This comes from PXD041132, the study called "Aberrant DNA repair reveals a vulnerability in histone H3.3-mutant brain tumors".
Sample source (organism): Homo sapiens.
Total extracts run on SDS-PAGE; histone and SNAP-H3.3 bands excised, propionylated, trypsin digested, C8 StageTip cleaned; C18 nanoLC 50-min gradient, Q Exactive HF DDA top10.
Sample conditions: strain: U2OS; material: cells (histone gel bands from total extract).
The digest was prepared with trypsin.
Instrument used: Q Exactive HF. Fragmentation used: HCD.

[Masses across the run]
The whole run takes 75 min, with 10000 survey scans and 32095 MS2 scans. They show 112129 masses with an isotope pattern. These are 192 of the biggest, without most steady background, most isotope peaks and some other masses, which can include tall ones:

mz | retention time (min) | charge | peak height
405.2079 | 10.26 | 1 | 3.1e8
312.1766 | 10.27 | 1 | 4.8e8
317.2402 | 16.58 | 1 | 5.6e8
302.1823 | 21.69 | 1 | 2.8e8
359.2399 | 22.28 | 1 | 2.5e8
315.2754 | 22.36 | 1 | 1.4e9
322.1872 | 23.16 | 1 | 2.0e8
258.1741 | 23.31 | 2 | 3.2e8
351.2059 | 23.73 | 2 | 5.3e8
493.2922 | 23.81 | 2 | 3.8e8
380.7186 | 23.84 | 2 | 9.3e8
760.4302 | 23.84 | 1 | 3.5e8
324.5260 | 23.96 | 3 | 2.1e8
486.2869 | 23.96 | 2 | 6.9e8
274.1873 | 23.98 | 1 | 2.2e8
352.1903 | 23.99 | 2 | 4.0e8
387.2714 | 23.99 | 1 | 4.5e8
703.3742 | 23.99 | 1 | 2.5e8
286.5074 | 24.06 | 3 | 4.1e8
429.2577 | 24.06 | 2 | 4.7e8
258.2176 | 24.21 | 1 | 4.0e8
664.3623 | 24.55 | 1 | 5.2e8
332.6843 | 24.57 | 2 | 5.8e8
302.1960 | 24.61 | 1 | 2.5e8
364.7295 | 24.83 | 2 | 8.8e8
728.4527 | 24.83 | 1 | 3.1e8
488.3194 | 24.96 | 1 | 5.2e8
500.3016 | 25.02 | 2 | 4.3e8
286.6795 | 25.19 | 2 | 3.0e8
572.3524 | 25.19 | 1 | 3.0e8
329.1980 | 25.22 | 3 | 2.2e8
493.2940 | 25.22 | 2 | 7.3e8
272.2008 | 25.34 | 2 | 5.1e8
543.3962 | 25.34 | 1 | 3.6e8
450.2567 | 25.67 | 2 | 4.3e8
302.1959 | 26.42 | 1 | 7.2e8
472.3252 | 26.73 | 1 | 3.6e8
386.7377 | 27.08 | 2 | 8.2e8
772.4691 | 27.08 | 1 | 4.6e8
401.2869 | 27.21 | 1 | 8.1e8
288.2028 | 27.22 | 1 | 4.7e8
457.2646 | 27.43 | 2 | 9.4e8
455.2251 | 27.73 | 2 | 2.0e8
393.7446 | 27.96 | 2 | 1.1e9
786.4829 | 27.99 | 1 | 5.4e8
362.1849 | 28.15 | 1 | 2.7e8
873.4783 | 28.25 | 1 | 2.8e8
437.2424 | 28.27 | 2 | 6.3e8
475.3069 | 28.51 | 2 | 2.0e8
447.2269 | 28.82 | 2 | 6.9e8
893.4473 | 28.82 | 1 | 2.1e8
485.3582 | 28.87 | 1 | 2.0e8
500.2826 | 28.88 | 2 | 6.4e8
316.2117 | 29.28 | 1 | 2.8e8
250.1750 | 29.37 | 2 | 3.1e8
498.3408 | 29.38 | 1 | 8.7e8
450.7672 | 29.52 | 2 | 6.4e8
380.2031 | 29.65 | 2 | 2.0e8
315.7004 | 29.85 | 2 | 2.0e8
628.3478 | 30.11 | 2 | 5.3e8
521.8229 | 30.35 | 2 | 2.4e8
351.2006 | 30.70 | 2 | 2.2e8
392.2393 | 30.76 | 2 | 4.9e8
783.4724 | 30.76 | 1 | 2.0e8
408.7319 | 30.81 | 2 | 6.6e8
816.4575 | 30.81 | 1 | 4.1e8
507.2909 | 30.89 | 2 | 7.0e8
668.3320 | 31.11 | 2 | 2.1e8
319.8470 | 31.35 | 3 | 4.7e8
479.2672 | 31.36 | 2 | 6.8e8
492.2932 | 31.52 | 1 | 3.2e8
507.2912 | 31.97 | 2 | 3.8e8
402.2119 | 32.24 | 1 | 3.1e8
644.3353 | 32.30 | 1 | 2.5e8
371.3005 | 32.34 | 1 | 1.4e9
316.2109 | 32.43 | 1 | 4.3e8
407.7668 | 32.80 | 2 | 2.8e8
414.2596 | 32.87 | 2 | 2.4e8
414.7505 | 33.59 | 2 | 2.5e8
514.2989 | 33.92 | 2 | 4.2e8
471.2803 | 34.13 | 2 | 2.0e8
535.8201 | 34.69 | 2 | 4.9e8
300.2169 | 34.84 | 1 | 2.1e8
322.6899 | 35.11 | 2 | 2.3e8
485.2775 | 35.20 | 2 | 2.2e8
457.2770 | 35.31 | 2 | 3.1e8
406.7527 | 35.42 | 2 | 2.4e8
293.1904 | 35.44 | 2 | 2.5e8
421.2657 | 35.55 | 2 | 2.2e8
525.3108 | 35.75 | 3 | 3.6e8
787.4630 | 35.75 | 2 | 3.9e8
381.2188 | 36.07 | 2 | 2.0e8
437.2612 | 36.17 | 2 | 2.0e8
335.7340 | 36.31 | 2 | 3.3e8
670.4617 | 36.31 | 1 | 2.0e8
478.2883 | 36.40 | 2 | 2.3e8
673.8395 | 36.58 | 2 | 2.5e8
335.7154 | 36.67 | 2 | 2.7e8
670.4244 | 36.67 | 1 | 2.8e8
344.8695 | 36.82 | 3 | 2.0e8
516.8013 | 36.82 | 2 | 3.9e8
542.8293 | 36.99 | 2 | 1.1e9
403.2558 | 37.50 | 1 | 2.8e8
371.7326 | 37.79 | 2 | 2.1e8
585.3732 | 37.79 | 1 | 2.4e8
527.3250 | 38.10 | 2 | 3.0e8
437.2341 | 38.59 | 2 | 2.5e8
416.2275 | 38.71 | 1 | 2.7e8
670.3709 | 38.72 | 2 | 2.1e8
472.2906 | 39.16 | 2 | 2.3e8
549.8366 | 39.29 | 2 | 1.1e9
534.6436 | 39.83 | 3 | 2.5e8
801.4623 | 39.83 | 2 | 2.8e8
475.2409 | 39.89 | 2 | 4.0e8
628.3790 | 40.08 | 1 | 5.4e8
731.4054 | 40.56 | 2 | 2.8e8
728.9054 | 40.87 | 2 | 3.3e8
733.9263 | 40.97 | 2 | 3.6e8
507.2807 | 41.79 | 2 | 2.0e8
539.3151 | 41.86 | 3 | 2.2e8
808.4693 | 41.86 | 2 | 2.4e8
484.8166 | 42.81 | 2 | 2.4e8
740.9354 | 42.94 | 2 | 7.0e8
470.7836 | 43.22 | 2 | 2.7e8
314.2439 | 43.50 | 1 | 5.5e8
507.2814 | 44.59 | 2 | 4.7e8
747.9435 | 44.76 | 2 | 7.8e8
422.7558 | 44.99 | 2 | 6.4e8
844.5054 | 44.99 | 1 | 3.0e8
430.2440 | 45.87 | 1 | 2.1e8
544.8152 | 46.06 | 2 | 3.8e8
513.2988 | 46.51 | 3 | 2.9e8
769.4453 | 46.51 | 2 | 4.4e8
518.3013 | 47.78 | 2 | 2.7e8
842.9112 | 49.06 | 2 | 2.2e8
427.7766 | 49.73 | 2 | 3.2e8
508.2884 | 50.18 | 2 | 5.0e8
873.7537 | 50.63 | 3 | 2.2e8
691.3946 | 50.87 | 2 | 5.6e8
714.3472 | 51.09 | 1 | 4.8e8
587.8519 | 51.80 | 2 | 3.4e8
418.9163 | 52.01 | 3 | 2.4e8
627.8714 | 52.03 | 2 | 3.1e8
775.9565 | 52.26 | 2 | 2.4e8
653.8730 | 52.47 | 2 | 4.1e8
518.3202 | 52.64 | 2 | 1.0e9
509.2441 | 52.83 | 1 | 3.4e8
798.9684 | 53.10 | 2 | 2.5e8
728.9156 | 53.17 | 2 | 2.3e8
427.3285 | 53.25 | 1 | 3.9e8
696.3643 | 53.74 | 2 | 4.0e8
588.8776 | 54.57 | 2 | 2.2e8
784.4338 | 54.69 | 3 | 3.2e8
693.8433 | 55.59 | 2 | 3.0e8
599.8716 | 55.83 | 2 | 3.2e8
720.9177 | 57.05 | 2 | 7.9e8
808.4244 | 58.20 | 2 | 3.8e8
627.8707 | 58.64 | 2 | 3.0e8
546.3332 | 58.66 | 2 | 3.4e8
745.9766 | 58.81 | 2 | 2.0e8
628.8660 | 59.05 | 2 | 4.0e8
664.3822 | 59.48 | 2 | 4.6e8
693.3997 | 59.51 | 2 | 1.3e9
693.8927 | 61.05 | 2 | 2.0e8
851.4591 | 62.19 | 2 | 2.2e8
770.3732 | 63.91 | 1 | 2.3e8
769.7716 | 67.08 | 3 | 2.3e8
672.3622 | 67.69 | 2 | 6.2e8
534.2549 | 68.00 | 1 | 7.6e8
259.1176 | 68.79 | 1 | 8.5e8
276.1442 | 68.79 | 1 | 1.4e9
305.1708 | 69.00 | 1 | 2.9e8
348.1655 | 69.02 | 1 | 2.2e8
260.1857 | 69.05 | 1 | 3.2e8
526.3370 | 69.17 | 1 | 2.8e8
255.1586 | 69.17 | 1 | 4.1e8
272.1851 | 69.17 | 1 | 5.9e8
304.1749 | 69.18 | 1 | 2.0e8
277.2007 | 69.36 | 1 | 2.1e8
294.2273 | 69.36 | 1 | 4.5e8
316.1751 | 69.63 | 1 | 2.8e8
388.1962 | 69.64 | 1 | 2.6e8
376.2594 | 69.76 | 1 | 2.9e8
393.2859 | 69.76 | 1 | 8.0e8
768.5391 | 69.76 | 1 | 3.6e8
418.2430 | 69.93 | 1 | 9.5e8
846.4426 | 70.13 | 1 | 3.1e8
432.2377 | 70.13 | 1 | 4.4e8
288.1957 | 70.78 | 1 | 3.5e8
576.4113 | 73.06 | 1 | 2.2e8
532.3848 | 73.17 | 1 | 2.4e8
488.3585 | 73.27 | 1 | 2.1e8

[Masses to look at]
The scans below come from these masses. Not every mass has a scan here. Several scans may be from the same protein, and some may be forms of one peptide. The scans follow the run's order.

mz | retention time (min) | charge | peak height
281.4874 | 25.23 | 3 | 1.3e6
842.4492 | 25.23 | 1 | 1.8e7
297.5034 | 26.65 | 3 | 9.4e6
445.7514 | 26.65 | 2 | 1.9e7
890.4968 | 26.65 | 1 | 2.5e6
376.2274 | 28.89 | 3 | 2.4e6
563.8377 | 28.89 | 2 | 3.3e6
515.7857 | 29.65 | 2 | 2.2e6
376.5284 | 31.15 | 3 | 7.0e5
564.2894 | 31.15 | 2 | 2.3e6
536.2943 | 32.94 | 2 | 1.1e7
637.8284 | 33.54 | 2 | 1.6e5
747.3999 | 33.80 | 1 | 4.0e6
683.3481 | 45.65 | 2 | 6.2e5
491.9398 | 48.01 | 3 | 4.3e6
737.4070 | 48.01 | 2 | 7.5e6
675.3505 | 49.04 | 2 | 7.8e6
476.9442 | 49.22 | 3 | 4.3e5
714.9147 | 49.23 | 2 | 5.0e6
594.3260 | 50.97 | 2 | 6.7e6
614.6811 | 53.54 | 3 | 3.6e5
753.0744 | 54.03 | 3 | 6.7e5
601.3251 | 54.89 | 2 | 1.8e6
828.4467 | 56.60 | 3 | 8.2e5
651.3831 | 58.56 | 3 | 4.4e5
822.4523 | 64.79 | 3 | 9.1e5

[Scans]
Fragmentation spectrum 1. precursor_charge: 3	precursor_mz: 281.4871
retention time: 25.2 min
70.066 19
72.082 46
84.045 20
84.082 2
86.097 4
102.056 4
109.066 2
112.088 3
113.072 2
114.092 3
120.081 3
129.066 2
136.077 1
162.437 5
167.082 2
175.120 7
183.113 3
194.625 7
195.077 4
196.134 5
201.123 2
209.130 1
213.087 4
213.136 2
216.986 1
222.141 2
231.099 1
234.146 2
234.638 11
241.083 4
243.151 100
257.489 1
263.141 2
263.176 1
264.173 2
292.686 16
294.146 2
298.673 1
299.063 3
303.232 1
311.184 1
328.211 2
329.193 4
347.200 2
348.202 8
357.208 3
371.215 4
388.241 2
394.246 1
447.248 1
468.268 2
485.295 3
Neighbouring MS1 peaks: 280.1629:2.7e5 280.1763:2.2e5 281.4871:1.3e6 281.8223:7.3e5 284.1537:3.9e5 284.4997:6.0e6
Potential peptides:
#1 EEVPGRR [confident]
Fragment assignments: Imm-P (70.066) | Imm-V (72.082) | Imm-E-18 (84.045) | a1 (102.056) | Imm-R-17 (112.088) | y4^3 (162.437) | y1 (175.120) | y3^2 (194.625) | a2 (231.099) | y4-17^2 (234.638) | b2-18 (241.083) | y4^2 (243.151) | y5^2 (292.686) | PGR internal (311.184) | y6-18^2 (348.202) | y6^2 (357.208) | y3-17 (371.215) | y3 (388.241) | y4-17 (468.268) | y4 (485.295)

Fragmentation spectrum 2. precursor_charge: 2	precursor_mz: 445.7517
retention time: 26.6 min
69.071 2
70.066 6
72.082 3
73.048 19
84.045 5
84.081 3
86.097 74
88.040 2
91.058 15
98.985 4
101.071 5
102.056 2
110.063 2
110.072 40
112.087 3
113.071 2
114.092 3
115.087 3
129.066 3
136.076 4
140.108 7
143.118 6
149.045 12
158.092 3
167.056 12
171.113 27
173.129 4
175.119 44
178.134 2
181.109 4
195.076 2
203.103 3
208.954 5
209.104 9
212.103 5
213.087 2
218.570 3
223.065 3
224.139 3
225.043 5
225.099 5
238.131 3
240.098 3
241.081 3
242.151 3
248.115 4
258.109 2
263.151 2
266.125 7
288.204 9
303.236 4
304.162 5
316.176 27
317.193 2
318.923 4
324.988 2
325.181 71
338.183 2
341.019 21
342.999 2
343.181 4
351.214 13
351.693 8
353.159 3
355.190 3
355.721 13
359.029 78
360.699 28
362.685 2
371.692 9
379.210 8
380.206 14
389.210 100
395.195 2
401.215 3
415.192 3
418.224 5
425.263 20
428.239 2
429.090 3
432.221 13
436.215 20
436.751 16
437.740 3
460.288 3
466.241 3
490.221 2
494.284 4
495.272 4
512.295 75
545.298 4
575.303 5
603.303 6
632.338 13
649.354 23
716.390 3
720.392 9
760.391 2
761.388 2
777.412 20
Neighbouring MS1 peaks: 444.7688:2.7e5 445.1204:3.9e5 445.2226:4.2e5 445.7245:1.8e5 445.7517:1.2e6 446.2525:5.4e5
Potential peptides:
#1 IGAHSHIR [confident]
Fragment assignments: Imm-L/I (86.097) | GA-28 internal (101.071) | Imm-H (110.072) | Imm-R-17 (112.087) | GA internal (129.066) | a2 (143.118) | y1-17 (158.092) | b2 (171.113) | y1 (175.119) | AH-28 internal (181.109) | AH internal (209.104) | b3-18 (224.139) | HS internal (225.099) | b3 (242.151) | GAH internal (266.125) | y2 (288.204) | y5-18^2 (316.176) | y5^2 (325.181) | SHI internal (338.183) | a4 (351.214) | y6-18^2 (351.693) | GAHS internal (353.159) | y6^2 (360.699) | b4 (379.210) | y7-18^2 (380.206) | y7^2 (389.210) | y3 (425.263) | prec-18^2 (436.751) | b5 (466.241) | y4-18 (494.284) | y4-17 (495.272) | y4 (512.295) | a6 (575.303) | b6 (603.303) | y5 (649.354) | b7 (716.390) | y6 (720.392) | y7-17 (760.391) | y7 (777.412)

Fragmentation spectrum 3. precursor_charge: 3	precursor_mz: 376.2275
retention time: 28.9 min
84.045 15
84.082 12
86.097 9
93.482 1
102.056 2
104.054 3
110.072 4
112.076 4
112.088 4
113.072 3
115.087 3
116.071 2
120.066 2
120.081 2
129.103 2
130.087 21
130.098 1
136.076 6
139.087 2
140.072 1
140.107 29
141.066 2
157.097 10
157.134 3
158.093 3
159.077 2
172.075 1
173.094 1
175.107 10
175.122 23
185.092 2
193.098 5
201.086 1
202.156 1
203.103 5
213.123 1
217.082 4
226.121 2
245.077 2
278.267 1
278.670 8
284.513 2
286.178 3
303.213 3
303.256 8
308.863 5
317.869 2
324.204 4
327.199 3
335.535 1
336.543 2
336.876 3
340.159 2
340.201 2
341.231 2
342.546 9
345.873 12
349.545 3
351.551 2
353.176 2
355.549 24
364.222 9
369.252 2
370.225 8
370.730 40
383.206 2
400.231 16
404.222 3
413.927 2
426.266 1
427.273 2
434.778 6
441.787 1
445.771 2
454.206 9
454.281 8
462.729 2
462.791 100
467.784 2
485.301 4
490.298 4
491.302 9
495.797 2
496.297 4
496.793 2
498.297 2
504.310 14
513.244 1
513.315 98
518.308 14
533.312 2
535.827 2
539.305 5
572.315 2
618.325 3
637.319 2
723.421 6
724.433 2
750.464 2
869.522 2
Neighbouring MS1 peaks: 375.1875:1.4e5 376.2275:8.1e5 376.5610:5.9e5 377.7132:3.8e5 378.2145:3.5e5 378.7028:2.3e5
Potential peptides:
#1 TTK[Propionyl]K[Propionyl]RPQR [fairly confident]
Fragment assignments: Imm-Q-17 (84.045) | Imm-R-17 (112.088) | y1-17 (158.093) | a2 (175.107) | y1 (175.122) | b2-18 (185.092) | b2 (203.103) | PQ internal (226.121) | y4^2 (278.670) | b4^2 (286.178) | y6^3 (308.863) | K[Propionyl]R internal (341.231) | y7^3 (342.546) | K[Propionyl]K[Propionyl] internal (369.252) | prec-18^3 (370.225) | y5^2 (370.730) | y3-17 (383.206) | y3 (400.231) | y6-17^2 (454.281) | y6^2 (462.791) | y7-18^2 (504.310) | y7^2 (513.315) | y4-17 (539.305) | y5-17 (723.421)

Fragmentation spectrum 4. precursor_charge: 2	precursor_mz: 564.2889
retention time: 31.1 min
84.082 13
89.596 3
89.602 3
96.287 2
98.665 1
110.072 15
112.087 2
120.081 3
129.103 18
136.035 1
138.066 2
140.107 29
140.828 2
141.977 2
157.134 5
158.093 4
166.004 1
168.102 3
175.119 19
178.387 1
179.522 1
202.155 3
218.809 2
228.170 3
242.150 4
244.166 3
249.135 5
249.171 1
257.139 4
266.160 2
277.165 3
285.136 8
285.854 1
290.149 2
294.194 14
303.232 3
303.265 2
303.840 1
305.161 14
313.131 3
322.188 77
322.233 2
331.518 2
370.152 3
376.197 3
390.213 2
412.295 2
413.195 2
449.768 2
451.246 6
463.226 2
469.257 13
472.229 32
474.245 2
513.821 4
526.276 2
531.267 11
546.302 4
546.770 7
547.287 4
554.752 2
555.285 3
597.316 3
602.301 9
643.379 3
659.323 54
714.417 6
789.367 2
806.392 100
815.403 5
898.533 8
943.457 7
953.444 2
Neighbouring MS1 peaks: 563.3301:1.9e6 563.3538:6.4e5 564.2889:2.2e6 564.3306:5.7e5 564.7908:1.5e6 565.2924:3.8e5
Potential peptides:
#1 K[Propionyl]HFGAGGNQR [fairly confident]
Fragment assignments: Imm-H (110.072) | Imm-R-17 (112.087) | Imm-F (120.081) | a1 (157.134) | y1-17 (158.093) | y1 (175.119) | HF-28 internal (257.139) | HF internal (285.136) | a2 (294.194) | b2-17 (305.161) | b2 (322.188) | HFGA internal (413.195) | b3-18 (451.246) | b3 (469.257) | y9^2 (472.229) | y4 (474.245) | b4 (526.276) | y5 (531.267) | prec-18^2 (555.285) | b5 (597.316) | y6 (602.301) | y7 (659.323) | y8-17 (789.367) | y8 (806.392) | y9 (943.457)

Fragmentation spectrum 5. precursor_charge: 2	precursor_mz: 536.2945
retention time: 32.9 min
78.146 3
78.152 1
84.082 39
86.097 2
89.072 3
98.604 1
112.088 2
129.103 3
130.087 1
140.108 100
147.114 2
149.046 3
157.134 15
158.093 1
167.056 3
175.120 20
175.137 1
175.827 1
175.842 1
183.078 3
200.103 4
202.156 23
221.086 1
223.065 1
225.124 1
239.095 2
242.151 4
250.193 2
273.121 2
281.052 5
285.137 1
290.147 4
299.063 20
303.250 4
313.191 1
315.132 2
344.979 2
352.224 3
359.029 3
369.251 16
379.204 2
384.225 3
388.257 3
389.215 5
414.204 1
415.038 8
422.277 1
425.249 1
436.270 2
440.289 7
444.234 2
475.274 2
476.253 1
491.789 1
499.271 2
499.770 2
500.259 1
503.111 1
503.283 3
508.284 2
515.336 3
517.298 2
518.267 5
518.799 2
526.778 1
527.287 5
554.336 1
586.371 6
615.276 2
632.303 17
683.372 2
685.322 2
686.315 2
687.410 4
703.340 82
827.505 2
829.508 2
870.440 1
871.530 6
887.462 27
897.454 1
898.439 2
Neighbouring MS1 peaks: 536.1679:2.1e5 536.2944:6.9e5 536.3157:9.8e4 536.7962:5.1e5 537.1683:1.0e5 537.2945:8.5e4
Potential peptides:
#1 K[Propionyl]K[Propionyl]ANEVDR [fairly confident]
Fragment assignments: Imm-R-17 (112.088) | a1 (157.134) | y1-17 (158.093) | y1 (175.120) | y2-17 (273.121) | y2 (290.147) | ANE internal (315.132) | b2-17 (352.224) | b2 (369.251) | y3 (389.215) | b3-18 (422.277) | b3 (440.289) | y7^2 (444.234) | prec-18^2 (527.287) | b4 (554.336) | y5-17 (615.276) | y5 (632.303) | b5 (683.372) | y6-17 (686.315) | y6 (703.340) | y7-17 (870.440) | y7 (887.462)

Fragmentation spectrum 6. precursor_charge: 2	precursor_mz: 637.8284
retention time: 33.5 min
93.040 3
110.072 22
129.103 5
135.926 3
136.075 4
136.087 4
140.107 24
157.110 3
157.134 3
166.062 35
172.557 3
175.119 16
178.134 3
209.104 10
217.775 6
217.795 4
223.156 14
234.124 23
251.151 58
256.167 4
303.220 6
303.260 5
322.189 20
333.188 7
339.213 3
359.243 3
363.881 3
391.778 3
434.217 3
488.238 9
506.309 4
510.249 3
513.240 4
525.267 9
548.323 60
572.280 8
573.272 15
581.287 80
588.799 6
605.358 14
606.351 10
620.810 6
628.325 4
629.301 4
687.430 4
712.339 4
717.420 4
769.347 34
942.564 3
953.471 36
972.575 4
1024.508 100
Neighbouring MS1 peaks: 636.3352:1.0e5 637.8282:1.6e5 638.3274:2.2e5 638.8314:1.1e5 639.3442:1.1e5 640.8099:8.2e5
Potential peptides:
#1 IHAK[Propionyl]GSYESAR [fairly confident]
Fragment assignments: Imm-H (110.072) | Imm-Y (136.075) | y1-18 (157.110) | y1 (175.119) | HA internal (209.104) | a2 (223.156) | b2 (251.151) | AK[Propionyl] internal (256.167) | b3 (322.189) | y3 (333.188) | b4 (506.309) | y10-18^2 (572.280) | y10^2 (581.287) | y7 (769.347) | y8 (953.471) | y9 (1024.508)

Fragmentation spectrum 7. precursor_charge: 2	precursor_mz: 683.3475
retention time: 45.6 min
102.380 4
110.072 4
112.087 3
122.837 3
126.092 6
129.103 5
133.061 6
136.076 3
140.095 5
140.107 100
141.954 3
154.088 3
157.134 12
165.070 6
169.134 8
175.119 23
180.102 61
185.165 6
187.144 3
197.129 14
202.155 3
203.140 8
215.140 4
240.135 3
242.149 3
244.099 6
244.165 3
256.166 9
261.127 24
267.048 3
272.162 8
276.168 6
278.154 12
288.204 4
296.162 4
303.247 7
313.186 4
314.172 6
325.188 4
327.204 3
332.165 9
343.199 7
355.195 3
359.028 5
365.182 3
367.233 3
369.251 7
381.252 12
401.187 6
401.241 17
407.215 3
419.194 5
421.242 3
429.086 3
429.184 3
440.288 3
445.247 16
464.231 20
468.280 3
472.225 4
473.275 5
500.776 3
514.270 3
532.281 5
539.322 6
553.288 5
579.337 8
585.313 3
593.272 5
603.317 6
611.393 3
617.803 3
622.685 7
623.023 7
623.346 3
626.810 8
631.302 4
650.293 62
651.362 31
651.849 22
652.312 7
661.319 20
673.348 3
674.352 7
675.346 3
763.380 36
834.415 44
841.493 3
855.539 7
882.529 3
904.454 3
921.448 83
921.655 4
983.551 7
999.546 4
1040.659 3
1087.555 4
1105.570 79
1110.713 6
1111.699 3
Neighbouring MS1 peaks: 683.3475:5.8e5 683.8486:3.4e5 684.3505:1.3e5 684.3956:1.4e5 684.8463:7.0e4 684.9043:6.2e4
Potential peptides:
#1 LM[Oxidation]K[Propionyl]SAIGEGMTR [fairly confident]
Fragment assignments: Imm-R-17 (112.087) | y1 (175.119) | b2-64 (197.129) | AIG internal (242.149) | K[Propionyl]S-28 internal (244.165) | b2 (261.127) | K[Propionyl]S internal (272.162) | y2 (276.168) | K[Propionyl]SA-18 internal (325.188) | M[Oxidation]K[Propionyl] internal (332.165) | K[Propionyl]SA internal (343.199) | b3-64 (381.252) | M[Oxidation]K[Propionyl]S-18 internal (401.187) | M[Oxidation]K[Propionyl]S internal (419.194) | b3 (445.247) | y4 (464.231) | b4-64 (468.280) | b4-18 (514.270) | b4 (532.281) | b5-64 (539.322) | y10^2 (553.288) | b5-18 (585.313) | y5 (593.272) | b5 (603.317) | y11-18^2 (617.803) | y11^2 (626.810) | y6 (650.293) | y7 (763.380) | y8 (834.415) | y9 (921.448) | y10-18 (1087.555) | y10 (1105.570)

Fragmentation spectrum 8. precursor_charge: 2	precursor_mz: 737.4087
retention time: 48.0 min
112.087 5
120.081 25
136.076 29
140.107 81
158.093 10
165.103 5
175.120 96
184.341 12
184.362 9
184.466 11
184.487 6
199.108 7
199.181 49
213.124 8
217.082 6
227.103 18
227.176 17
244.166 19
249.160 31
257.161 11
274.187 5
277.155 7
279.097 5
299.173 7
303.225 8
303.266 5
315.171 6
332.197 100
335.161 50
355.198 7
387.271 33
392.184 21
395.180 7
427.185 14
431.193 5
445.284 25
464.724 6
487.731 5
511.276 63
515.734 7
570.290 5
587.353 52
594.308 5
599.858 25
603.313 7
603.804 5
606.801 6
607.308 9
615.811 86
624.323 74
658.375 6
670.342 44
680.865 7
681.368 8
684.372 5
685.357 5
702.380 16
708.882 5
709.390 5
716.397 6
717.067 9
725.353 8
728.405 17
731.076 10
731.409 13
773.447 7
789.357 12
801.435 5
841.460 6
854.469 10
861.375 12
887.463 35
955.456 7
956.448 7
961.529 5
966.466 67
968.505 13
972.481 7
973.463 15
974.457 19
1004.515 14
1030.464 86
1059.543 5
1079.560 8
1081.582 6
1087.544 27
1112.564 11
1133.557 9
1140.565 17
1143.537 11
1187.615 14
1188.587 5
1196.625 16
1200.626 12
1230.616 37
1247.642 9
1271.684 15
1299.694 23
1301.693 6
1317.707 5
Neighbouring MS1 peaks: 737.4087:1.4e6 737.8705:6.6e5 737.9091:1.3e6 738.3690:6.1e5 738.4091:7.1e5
Potential peptides:
#1 LLPEYRDAEIVR [confident]
Fragment assignments: Imm-R-17 (112.087) | Imm-Y (136.076) | y1-17 (158.093) | y1 (175.120) | PE-28 internal (199.108) | a2 (199.181) | PE internal (227.103) | b2 (227.176) | y2-17 (257.161) | y2 (274.187) | y3 (387.271) | y8^2 (511.276) | y5 (587.353) | y10-17^2 (615.811) | y10^2 (624.323) | y11^2 (680.865) | y11^2 13C (681.368) | y6-18 (684.372) | y6-17 (685.357) | y6 (702.380) | prec-18^2 (728.405) | y7-17 (841.460) | b7 (887.463) | y8-17 (1004.515) | a9 (1059.543) | b9 (1087.544) | y9-17 (1133.557) | b10 (1200.626) | y10-17 (1230.616) | y10 (1247.642) | b11 (1299.694)

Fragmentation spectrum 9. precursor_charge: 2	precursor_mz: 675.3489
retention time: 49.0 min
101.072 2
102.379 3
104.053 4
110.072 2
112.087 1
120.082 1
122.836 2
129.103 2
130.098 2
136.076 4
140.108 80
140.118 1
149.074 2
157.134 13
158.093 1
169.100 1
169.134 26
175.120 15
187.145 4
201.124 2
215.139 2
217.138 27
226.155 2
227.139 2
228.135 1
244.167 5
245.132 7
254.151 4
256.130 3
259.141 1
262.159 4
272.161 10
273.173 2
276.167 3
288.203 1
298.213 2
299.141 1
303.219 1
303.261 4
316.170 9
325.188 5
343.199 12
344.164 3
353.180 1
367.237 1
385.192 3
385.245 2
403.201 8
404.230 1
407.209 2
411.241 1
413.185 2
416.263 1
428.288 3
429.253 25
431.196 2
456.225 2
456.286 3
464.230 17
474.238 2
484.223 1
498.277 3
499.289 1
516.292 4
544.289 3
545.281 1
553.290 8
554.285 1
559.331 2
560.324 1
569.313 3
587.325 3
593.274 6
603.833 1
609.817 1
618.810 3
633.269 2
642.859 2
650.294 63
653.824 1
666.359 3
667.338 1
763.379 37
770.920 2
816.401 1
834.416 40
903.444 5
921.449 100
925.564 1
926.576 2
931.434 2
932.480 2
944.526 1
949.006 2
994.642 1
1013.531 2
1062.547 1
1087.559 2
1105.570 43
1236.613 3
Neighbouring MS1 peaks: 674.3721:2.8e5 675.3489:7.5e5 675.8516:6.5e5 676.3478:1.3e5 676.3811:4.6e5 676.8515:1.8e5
Against scan 7, this peptide measures about 16.00 Da lighter. The peaks in common include scan 7's y4, y5, y6, y7, y8, y9, y10 and y10^2. Shifted by that mass, divided by the ion's charge: that scan's b2 to 245.132, b3 to 429.253, b4 to 516.292, b5 to 587.325, y11^2 to 618.810.
Potential peptides:
#1 LMK[Propionyl]SAIGEGMTR [fairly confident]
Fragment assignments: Imm-M (104.053) | Imm-R-17 (112.087) | y1-17 (158.093) | y1 (175.120) | a2 (217.138) | K[Propionyl]S-28 internal (244.167) | b2 (245.132) | K[Propionyl]S-18 internal (254.151) | y2-17 (259.141) | K[Propionyl]S internal (272.161) | y2 (276.167) | MK[Propionyl] internal (316.170) | K[Propionyl]SA-18 internal (325.188) | K[Propionyl]SA internal (343.199) | MK[Propionyl]S-18 internal (385.192) | MK[Propionyl]S internal (403.201) | y3 (407.209) | b3-18 (411.241) | b3 (429.253) | K[Propionyl]SAI internal (456.286) | y4 (464.230) | MK[Propionyl]SA internal (474.238) | b4-18 (498.277) | b4 (516.292) | y10-18^2 (544.289) | y10^2 (553.290) | a5 (559.331) | b5-18 (569.313) | b5 (587.325) | y5 (593.274) | y11^2 (618.810) | y6-17 (633.269) | y6 (650.294) | y7 (763.379) | y8-18 (816.401) | y8 (834.416) | y9-18 (903.444) | y9 (921.449) | y10-18 (1087.559) | y10 (1105.570) | y11 (1236.613)

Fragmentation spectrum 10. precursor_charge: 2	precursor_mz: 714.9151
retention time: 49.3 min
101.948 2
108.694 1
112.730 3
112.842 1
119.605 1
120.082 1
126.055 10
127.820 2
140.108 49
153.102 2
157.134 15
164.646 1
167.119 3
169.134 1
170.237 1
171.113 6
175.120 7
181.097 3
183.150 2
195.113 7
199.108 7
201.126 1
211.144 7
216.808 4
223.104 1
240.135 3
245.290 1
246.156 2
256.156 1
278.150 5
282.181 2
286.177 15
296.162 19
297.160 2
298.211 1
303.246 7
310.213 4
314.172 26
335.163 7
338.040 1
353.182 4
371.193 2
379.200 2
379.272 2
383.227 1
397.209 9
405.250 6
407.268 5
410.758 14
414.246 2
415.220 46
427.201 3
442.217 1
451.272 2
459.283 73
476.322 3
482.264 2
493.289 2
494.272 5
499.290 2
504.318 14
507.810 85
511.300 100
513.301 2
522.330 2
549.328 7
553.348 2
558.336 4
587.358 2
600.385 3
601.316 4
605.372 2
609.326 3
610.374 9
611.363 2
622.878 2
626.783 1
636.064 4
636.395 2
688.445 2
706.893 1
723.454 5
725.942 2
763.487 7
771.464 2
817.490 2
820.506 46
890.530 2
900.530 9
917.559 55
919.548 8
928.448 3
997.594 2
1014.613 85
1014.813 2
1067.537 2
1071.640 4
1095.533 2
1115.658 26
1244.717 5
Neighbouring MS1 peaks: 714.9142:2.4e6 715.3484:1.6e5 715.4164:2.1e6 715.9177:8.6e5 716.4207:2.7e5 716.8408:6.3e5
Potential peptides:
#1 K[Propionyl]ETPPPLVPPAAR [fairly confident]
Fragment assignments: a1 (157.134) | PP-28 internal (167.119) | TP-28 internal (171.113) | y1 (175.120) | TP-18 internal (181.097) | PL-28 internal (183.150) | PP internal (195.113) | TP internal (199.108) | PL internal (211.144) | PAA internal (240.135) | y2 (246.156) | a2 (286.177) | b2-18 (296.162) | PLV internal (310.213) | b2 (314.172) | b3-18 (397.209) | PPPL internal (405.250) | PPLV internal (407.268) | y8^2 (410.758) | y4 (414.246) | b3 (415.220) | y9^2 (459.283) | y5-17 (494.272) | b9-18^2 (499.290) | PPPLV internal (504.318) | y10^2 (507.810) | y5 (511.300) | y11-18^2 (549.328) | y11^2 (558.336) | b5 (609.326) | y6 (610.374) | y7 (723.454) | y8 (820.506) | b8-18 (900.530) | y9 (917.559) | y10-17 (997.594) | y10 (1014.613) | y11 (1115.658)

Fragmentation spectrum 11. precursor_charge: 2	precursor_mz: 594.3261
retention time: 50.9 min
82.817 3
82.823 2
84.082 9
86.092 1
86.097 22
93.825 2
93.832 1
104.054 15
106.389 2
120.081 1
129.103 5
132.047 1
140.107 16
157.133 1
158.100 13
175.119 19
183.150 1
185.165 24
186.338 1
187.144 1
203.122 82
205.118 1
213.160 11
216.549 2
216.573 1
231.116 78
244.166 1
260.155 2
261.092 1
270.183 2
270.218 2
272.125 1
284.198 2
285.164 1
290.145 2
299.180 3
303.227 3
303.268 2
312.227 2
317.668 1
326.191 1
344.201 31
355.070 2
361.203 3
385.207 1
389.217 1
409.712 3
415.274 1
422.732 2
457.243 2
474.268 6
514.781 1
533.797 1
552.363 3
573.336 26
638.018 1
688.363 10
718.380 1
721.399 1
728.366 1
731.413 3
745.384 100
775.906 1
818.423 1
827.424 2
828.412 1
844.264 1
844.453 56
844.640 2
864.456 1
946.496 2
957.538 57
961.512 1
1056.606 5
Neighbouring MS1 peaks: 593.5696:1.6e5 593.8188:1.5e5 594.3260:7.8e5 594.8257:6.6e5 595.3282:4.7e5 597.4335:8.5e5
Potential peptides:
#1 MVLVGDVK[Propionyl]DR [fairly confident]
Fragment assignments: Imm-L/I (86.097) | Imm-M (104.054) | y1 (175.119) | VL-28 internal (185.165) | a2 (203.122) | VL internal (213.160) | b2 (231.116) | LVG internal (270.183) | VGD internal (272.125) | VK[Propionyl] internal (284.198) | y2 (290.145) | VLV internal (312.227) | b3-18 (326.191) | b3 (344.201) | LVGD internal (385.207) | y7^2 (422.732) | y3-17 (457.243) | y3 (474.268) | y4 (573.336) | y5 (688.363) | y6 (745.384) | y7-17 (827.424) | y7 (844.453) | y8 (957.538) | y9 (1056.606)

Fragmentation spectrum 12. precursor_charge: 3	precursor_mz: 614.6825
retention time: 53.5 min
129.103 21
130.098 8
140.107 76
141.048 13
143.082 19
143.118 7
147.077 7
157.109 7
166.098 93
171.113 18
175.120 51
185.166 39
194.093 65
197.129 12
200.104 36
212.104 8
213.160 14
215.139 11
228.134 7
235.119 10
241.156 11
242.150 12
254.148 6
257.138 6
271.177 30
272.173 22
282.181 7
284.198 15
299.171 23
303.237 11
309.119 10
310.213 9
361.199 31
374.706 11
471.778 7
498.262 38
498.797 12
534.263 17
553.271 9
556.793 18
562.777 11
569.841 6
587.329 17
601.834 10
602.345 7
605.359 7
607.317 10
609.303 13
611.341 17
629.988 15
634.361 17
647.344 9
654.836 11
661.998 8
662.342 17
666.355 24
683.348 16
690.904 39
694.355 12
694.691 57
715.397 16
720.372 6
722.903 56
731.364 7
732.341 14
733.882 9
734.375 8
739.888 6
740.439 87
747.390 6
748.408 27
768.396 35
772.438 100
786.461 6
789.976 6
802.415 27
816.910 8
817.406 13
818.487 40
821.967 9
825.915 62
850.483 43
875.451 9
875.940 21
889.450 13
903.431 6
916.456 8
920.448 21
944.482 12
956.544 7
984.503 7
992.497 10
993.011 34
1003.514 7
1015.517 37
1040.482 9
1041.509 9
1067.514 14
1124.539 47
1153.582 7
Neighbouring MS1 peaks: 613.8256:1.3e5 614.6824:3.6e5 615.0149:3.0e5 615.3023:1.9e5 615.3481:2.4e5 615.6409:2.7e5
Potential peptides:
#1 AAGVVLEM[Oxidation]IREGK[Propionyl]IAGR [leaning]
Fragment assignments: b2 (143.082) | y1-18 (157.109) | y1 (175.120) | b3 (200.104) | a4 (271.177) | b4 (299.171) | y8^2 (471.778) | y10-64^2 (569.841) | y10^2 (601.834) | y11-64^2 (634.361) | y11^2 (666.355) | y12-64^2 (690.904) | y12^2 (722.903) | y13-64^2 (740.439) | y13^2 (772.438) | y14-64^2 (789.976) | y15-64^2 (818.487) | y14^2 (821.967) | y15^2 (850.483)

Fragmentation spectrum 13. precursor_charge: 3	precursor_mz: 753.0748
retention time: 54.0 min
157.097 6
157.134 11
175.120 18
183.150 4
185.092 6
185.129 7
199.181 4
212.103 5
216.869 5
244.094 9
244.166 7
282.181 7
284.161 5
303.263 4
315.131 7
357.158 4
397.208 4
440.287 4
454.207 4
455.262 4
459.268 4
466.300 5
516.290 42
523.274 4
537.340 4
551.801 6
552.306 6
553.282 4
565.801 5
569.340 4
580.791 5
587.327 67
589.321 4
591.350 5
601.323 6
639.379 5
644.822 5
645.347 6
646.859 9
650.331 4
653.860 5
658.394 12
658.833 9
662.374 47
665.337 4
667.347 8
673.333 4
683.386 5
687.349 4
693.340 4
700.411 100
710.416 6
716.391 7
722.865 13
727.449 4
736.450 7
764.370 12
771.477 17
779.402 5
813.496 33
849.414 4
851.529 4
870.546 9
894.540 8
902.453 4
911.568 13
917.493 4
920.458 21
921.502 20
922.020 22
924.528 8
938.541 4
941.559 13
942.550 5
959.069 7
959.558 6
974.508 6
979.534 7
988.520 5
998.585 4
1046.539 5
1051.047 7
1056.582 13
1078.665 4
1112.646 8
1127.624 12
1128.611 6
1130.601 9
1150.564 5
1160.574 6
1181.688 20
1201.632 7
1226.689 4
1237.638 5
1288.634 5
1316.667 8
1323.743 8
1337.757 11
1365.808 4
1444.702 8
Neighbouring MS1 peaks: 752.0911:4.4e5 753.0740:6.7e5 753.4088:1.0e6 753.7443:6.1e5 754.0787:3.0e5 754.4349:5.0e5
Potential peptides:
#1 GVGGQEK[Propionyl]HAPLADQILAGNAVR [fairly confident]
Fragment assignments: b2 (157.097) | LA-28 internal (157.134) | y1 (175.120) | LA internal (185.129) | DQ internal (244.094) | APL internal (282.181) | GQE internal (315.131) | PLAD internal (397.208) | y4 (459.268) | y5 (516.290) | b11^2 (565.801) | y6 (587.327) | b12^2 (601.323) | b13-17^2 (650.331) | b13^2 (658.833) | y7-17 (683.386) | y7 (700.411) | b14^2 (722.865) | b15^2 (779.402) | y8 (813.496) | b8 (849.414) | b9-18 (902.453) | b9 (920.458) | y17-17^2 (921.502) | y9-17 (924.528) | y9 (941.559) | y10 (1056.582) | y11 (1127.624) | b11 (1130.601) | b12 (1201.632) | b13 (1316.667) | y13 (1337.757) | b14 (1444.702)

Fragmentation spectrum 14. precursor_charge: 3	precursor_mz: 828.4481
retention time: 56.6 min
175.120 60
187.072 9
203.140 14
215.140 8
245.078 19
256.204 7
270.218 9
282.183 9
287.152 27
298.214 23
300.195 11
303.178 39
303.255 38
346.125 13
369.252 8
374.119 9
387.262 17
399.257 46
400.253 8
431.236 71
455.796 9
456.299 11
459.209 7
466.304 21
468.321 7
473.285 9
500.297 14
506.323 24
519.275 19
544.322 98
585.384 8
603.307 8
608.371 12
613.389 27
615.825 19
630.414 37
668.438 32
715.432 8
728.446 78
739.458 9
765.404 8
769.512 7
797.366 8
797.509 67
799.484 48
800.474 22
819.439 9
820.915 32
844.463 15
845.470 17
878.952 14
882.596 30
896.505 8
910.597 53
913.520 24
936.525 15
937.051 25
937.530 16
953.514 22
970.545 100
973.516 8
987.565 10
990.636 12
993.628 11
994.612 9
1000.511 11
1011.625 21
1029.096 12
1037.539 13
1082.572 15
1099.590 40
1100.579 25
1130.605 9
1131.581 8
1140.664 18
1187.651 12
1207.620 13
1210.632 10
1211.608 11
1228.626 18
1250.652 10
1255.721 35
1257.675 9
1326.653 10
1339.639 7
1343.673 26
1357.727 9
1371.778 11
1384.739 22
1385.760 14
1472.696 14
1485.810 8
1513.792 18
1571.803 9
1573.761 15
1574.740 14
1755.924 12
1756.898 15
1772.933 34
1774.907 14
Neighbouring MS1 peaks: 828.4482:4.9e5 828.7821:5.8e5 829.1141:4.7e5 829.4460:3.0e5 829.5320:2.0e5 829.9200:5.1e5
Potential peptides:
#1 FRPVLK[Propionyl]LTEDEEGNAK[Propionyl]LQQR [fairly confident]
Fragment assignments: y1 (175.120) | EG internal (187.072) | LT internal (215.140) | ED internal (245.078) | LK[Propionyl]-28 internal (270.218) | b2-17 (287.152) | LK[Propionyl] internal (298.214) | y2 (303.178) | TED internal (346.125) | AK[Propionyl]L internal (369.252) | EDE internal (374.119) | b6^2 (399.257) | y3 (431.236) | b7^2 (455.796) | LTED internal (459.209) | b4 (500.297) | b8^2 (506.323) | y4 (544.322) | b5 (613.389) | y5 (728.446) | a6 (769.512) | b6 (797.509) | y6 (799.484) | a7 (882.596) | y7-17 (896.505) | b7 (910.597) | y7 (913.520) | y8-17 (953.514) | y8 (970.545) | b8-18 (993.628) | b8-17 (994.612) | b8 (1011.625) | y9-17 (1082.572) | y9 (1099.590) | b9 (1140.664) | y10-18 (1210.632) | y10-17 (1211.608) | y10 (1228.626) | b10 (1255.721) | y11-17 (1326.653) | y11 (1343.673) | b11 (1384.739) | y12 (1472.696) | b12 (1513.792) | y13 (1573.761) | b15 (1755.924)

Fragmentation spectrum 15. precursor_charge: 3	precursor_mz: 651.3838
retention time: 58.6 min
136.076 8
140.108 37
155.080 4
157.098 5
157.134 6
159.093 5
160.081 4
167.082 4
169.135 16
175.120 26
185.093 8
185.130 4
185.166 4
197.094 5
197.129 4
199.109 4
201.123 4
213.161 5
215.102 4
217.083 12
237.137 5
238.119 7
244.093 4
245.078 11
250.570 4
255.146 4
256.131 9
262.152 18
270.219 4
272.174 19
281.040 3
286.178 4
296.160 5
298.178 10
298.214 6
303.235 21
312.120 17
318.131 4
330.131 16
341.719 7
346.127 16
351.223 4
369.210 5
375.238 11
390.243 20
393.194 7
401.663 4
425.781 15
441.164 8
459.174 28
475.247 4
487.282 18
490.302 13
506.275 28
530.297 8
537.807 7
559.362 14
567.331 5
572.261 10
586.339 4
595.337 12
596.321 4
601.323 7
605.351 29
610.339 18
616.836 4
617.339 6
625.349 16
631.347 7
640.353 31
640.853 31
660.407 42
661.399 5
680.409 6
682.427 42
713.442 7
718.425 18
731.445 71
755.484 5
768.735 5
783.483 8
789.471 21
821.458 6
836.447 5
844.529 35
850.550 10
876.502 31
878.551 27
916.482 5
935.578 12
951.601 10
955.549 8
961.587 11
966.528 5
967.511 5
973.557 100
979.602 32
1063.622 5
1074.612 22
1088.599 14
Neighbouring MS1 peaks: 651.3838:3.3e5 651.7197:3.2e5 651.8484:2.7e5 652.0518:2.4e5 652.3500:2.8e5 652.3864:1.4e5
Potential peptides:
#1 VLRK[Propionyl]EPVTPSALVLMSR [fairly confident]
Fragment assignments: y1 (175.120) | a2 (185.166) | b2 (213.161) | PSA-18 internal (238.119) | PSA internal (256.131) | y2 (262.152) | PVT internal (298.178) | b5^2 (341.719) | b6^2 (390.243) | y3 (393.194) | y9^2 (487.282) | b8^2 (490.302) | y4 (506.275) | y10^2 (537.807) | RK[Propionyl]EP internal (567.331) | y5 (605.351) | b5 (682.427) | y6 (718.425) | y7 (789.471) | a7 (850.550) | y8 (876.502) | b7 (878.551) | a8 (951.601) | y9-18 (955.549) | b8-18 (961.587) | y9 (973.557) | b8 (979.602) | y10 (1074.612)

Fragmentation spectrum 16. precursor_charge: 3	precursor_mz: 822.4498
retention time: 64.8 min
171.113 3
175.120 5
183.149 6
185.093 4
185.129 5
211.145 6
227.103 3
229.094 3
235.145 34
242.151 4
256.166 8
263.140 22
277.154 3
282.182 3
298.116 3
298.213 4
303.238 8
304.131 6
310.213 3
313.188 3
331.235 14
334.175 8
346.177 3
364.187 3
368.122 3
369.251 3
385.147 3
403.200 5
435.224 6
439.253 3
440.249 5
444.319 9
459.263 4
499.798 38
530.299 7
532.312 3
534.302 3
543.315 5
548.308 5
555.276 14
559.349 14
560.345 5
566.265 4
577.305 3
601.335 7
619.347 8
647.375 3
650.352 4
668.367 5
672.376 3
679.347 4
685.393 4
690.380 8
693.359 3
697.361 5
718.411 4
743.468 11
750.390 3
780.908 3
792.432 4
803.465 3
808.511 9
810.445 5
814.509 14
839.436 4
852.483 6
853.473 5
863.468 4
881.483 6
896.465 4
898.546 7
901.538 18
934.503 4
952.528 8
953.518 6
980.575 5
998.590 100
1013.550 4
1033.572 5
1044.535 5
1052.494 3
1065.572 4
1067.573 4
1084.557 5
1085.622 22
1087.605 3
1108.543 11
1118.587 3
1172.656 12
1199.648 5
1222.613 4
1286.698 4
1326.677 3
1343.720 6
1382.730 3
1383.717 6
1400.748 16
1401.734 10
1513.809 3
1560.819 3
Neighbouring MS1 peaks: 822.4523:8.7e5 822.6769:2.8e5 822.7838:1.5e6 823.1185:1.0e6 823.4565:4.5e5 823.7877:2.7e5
Potential peptides:
#1 YVASYLLAALGGNSSPSAK[Propionyl]DIK[Propionyl]K [fairly confident]
Fragment assignments: VA internal (171.113) | SP internal (185.093) | LA internal (185.129) | GGN internal (229.094) | a2 (235.145) | ALG internal (242.151) | AK[Propionyl] internal (256.166) | b2 (263.140) | YL internal (277.154) | IK[Propionyl] internal (298.213) | AALG internal (313.188) | y2 (331.235) | b3 (334.175) | SYL-18 internal (346.177) | SYL internal (364.187) | LLAA internal (369.251) | b4-18 (403.200) | ASYL internal (435.224) | PSAK[Propionyl] internal (440.249) | y3 (444.319) | y8^2 (499.798) | y9^2 (543.315) | PSAK[Propionyl]D internal (555.276) | y4 (559.349) | b5-18 (566.265) | PSAK[Propionyl]DI internal (668.367) | b6-18 (679.347) | b6 (697.361) | y5 (743.468) | b7-18 (792.432) | b7 (810.445) | y6 (814.509) | b8-18 (863.468) | b8 (881.483) | y7 (901.538) | b9-18 (934.503) | y8-18 (980.575) | y8 (998.590) | y9 (1085.622) | y10 (1172.656) | y11 (1286.698) | y12 (1343.720) | y13-18 (1382.730) | y13-17 (1383.717) | y13 (1400.748)

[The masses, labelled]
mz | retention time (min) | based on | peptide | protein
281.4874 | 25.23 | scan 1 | EEVPGRR | ATP6V1B2 (or a close relative)
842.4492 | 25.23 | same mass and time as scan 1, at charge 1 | EEVPGRR | ATP6V1B2 (or a close relative)
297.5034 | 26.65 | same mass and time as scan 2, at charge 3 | IGAHSHIR | RUVBL2
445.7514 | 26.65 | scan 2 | IGAHSHIR | RUVBL2
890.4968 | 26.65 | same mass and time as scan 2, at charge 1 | IGAHSHIR | RUVBL2
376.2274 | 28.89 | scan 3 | TTK[Propionyl]K[Propionyl]RPQR | MYL12B (or a close relative)
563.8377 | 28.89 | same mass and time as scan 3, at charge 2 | TTK[Propionyl]K[Propionyl]RPQR | MYL12B (or a close relative)
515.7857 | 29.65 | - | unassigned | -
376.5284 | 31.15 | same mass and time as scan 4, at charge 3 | K[Propionyl]HFGAGGNQR | VPS35
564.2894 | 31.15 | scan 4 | K[Propionyl]HFGAGGNQR | VPS35
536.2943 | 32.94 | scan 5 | K[Propionyl]K[Propionyl]ANEVDR | PRPS1 (or a close relative)
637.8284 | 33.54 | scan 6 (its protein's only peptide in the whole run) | IHAK[Propionyl]GSYESAR | WNT5A (rests on one peptide)
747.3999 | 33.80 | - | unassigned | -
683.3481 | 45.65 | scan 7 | LM[Oxidation]K[Propionyl]SAIGEGMTR | ATP6V1B2 (or a close relative)
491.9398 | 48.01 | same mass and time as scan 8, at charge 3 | LLPEYRDAEIVR | MYG1
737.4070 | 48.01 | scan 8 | LLPEYRDAEIVR | MYG1
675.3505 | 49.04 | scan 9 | LMK[Propionyl]SAIGEGMTR | ATP6V1B2 (or a close relative)
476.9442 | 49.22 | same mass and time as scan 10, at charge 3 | K[Propionyl]ETPPPLVPPAAR | WDR77
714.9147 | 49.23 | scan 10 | K[Propionyl]ETPPPLVPPAAR | WDR77
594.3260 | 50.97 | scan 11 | MVLVGDVK[Propionyl]DR | PRPS1 (or a close relative)
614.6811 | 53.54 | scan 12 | AAGVVLEM[Oxidation]IREGK[Propionyl]IAGR (uncertain) | RUVBL2, if the peptide is right
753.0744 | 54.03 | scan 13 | GVGGQEK[Propionyl]HAPLADQILAGNAVR | BYSL
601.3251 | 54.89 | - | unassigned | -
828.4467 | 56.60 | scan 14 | FRPVLK[Propionyl]LTEDEEGNAK[Propionyl]LQQR | PDHX
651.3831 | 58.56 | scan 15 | VLRK[Propionyl]EPVTPSALVLMSR | AURKB
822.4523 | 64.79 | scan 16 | YVASYLLAALGGNSSPSAK[Propionyl]DIK[Propionyl]K | RPLP2

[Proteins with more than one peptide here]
- Scans 1, 7 and 9: 2 peptides of V-type proton ATPase subunit B, brain isoform (ATP6V1B2, P21281). These scans cover residues 315-321 and 401-412 of its 511 residues. Each could also come from a close relative.
- Scans 5 and 11: 2 peptides of Ribose-phosphate pyrophosphokinase 1 (PRPS1, P60891). These scans cover residues 197-214 of its 318 residues. Each could also come from a close relative.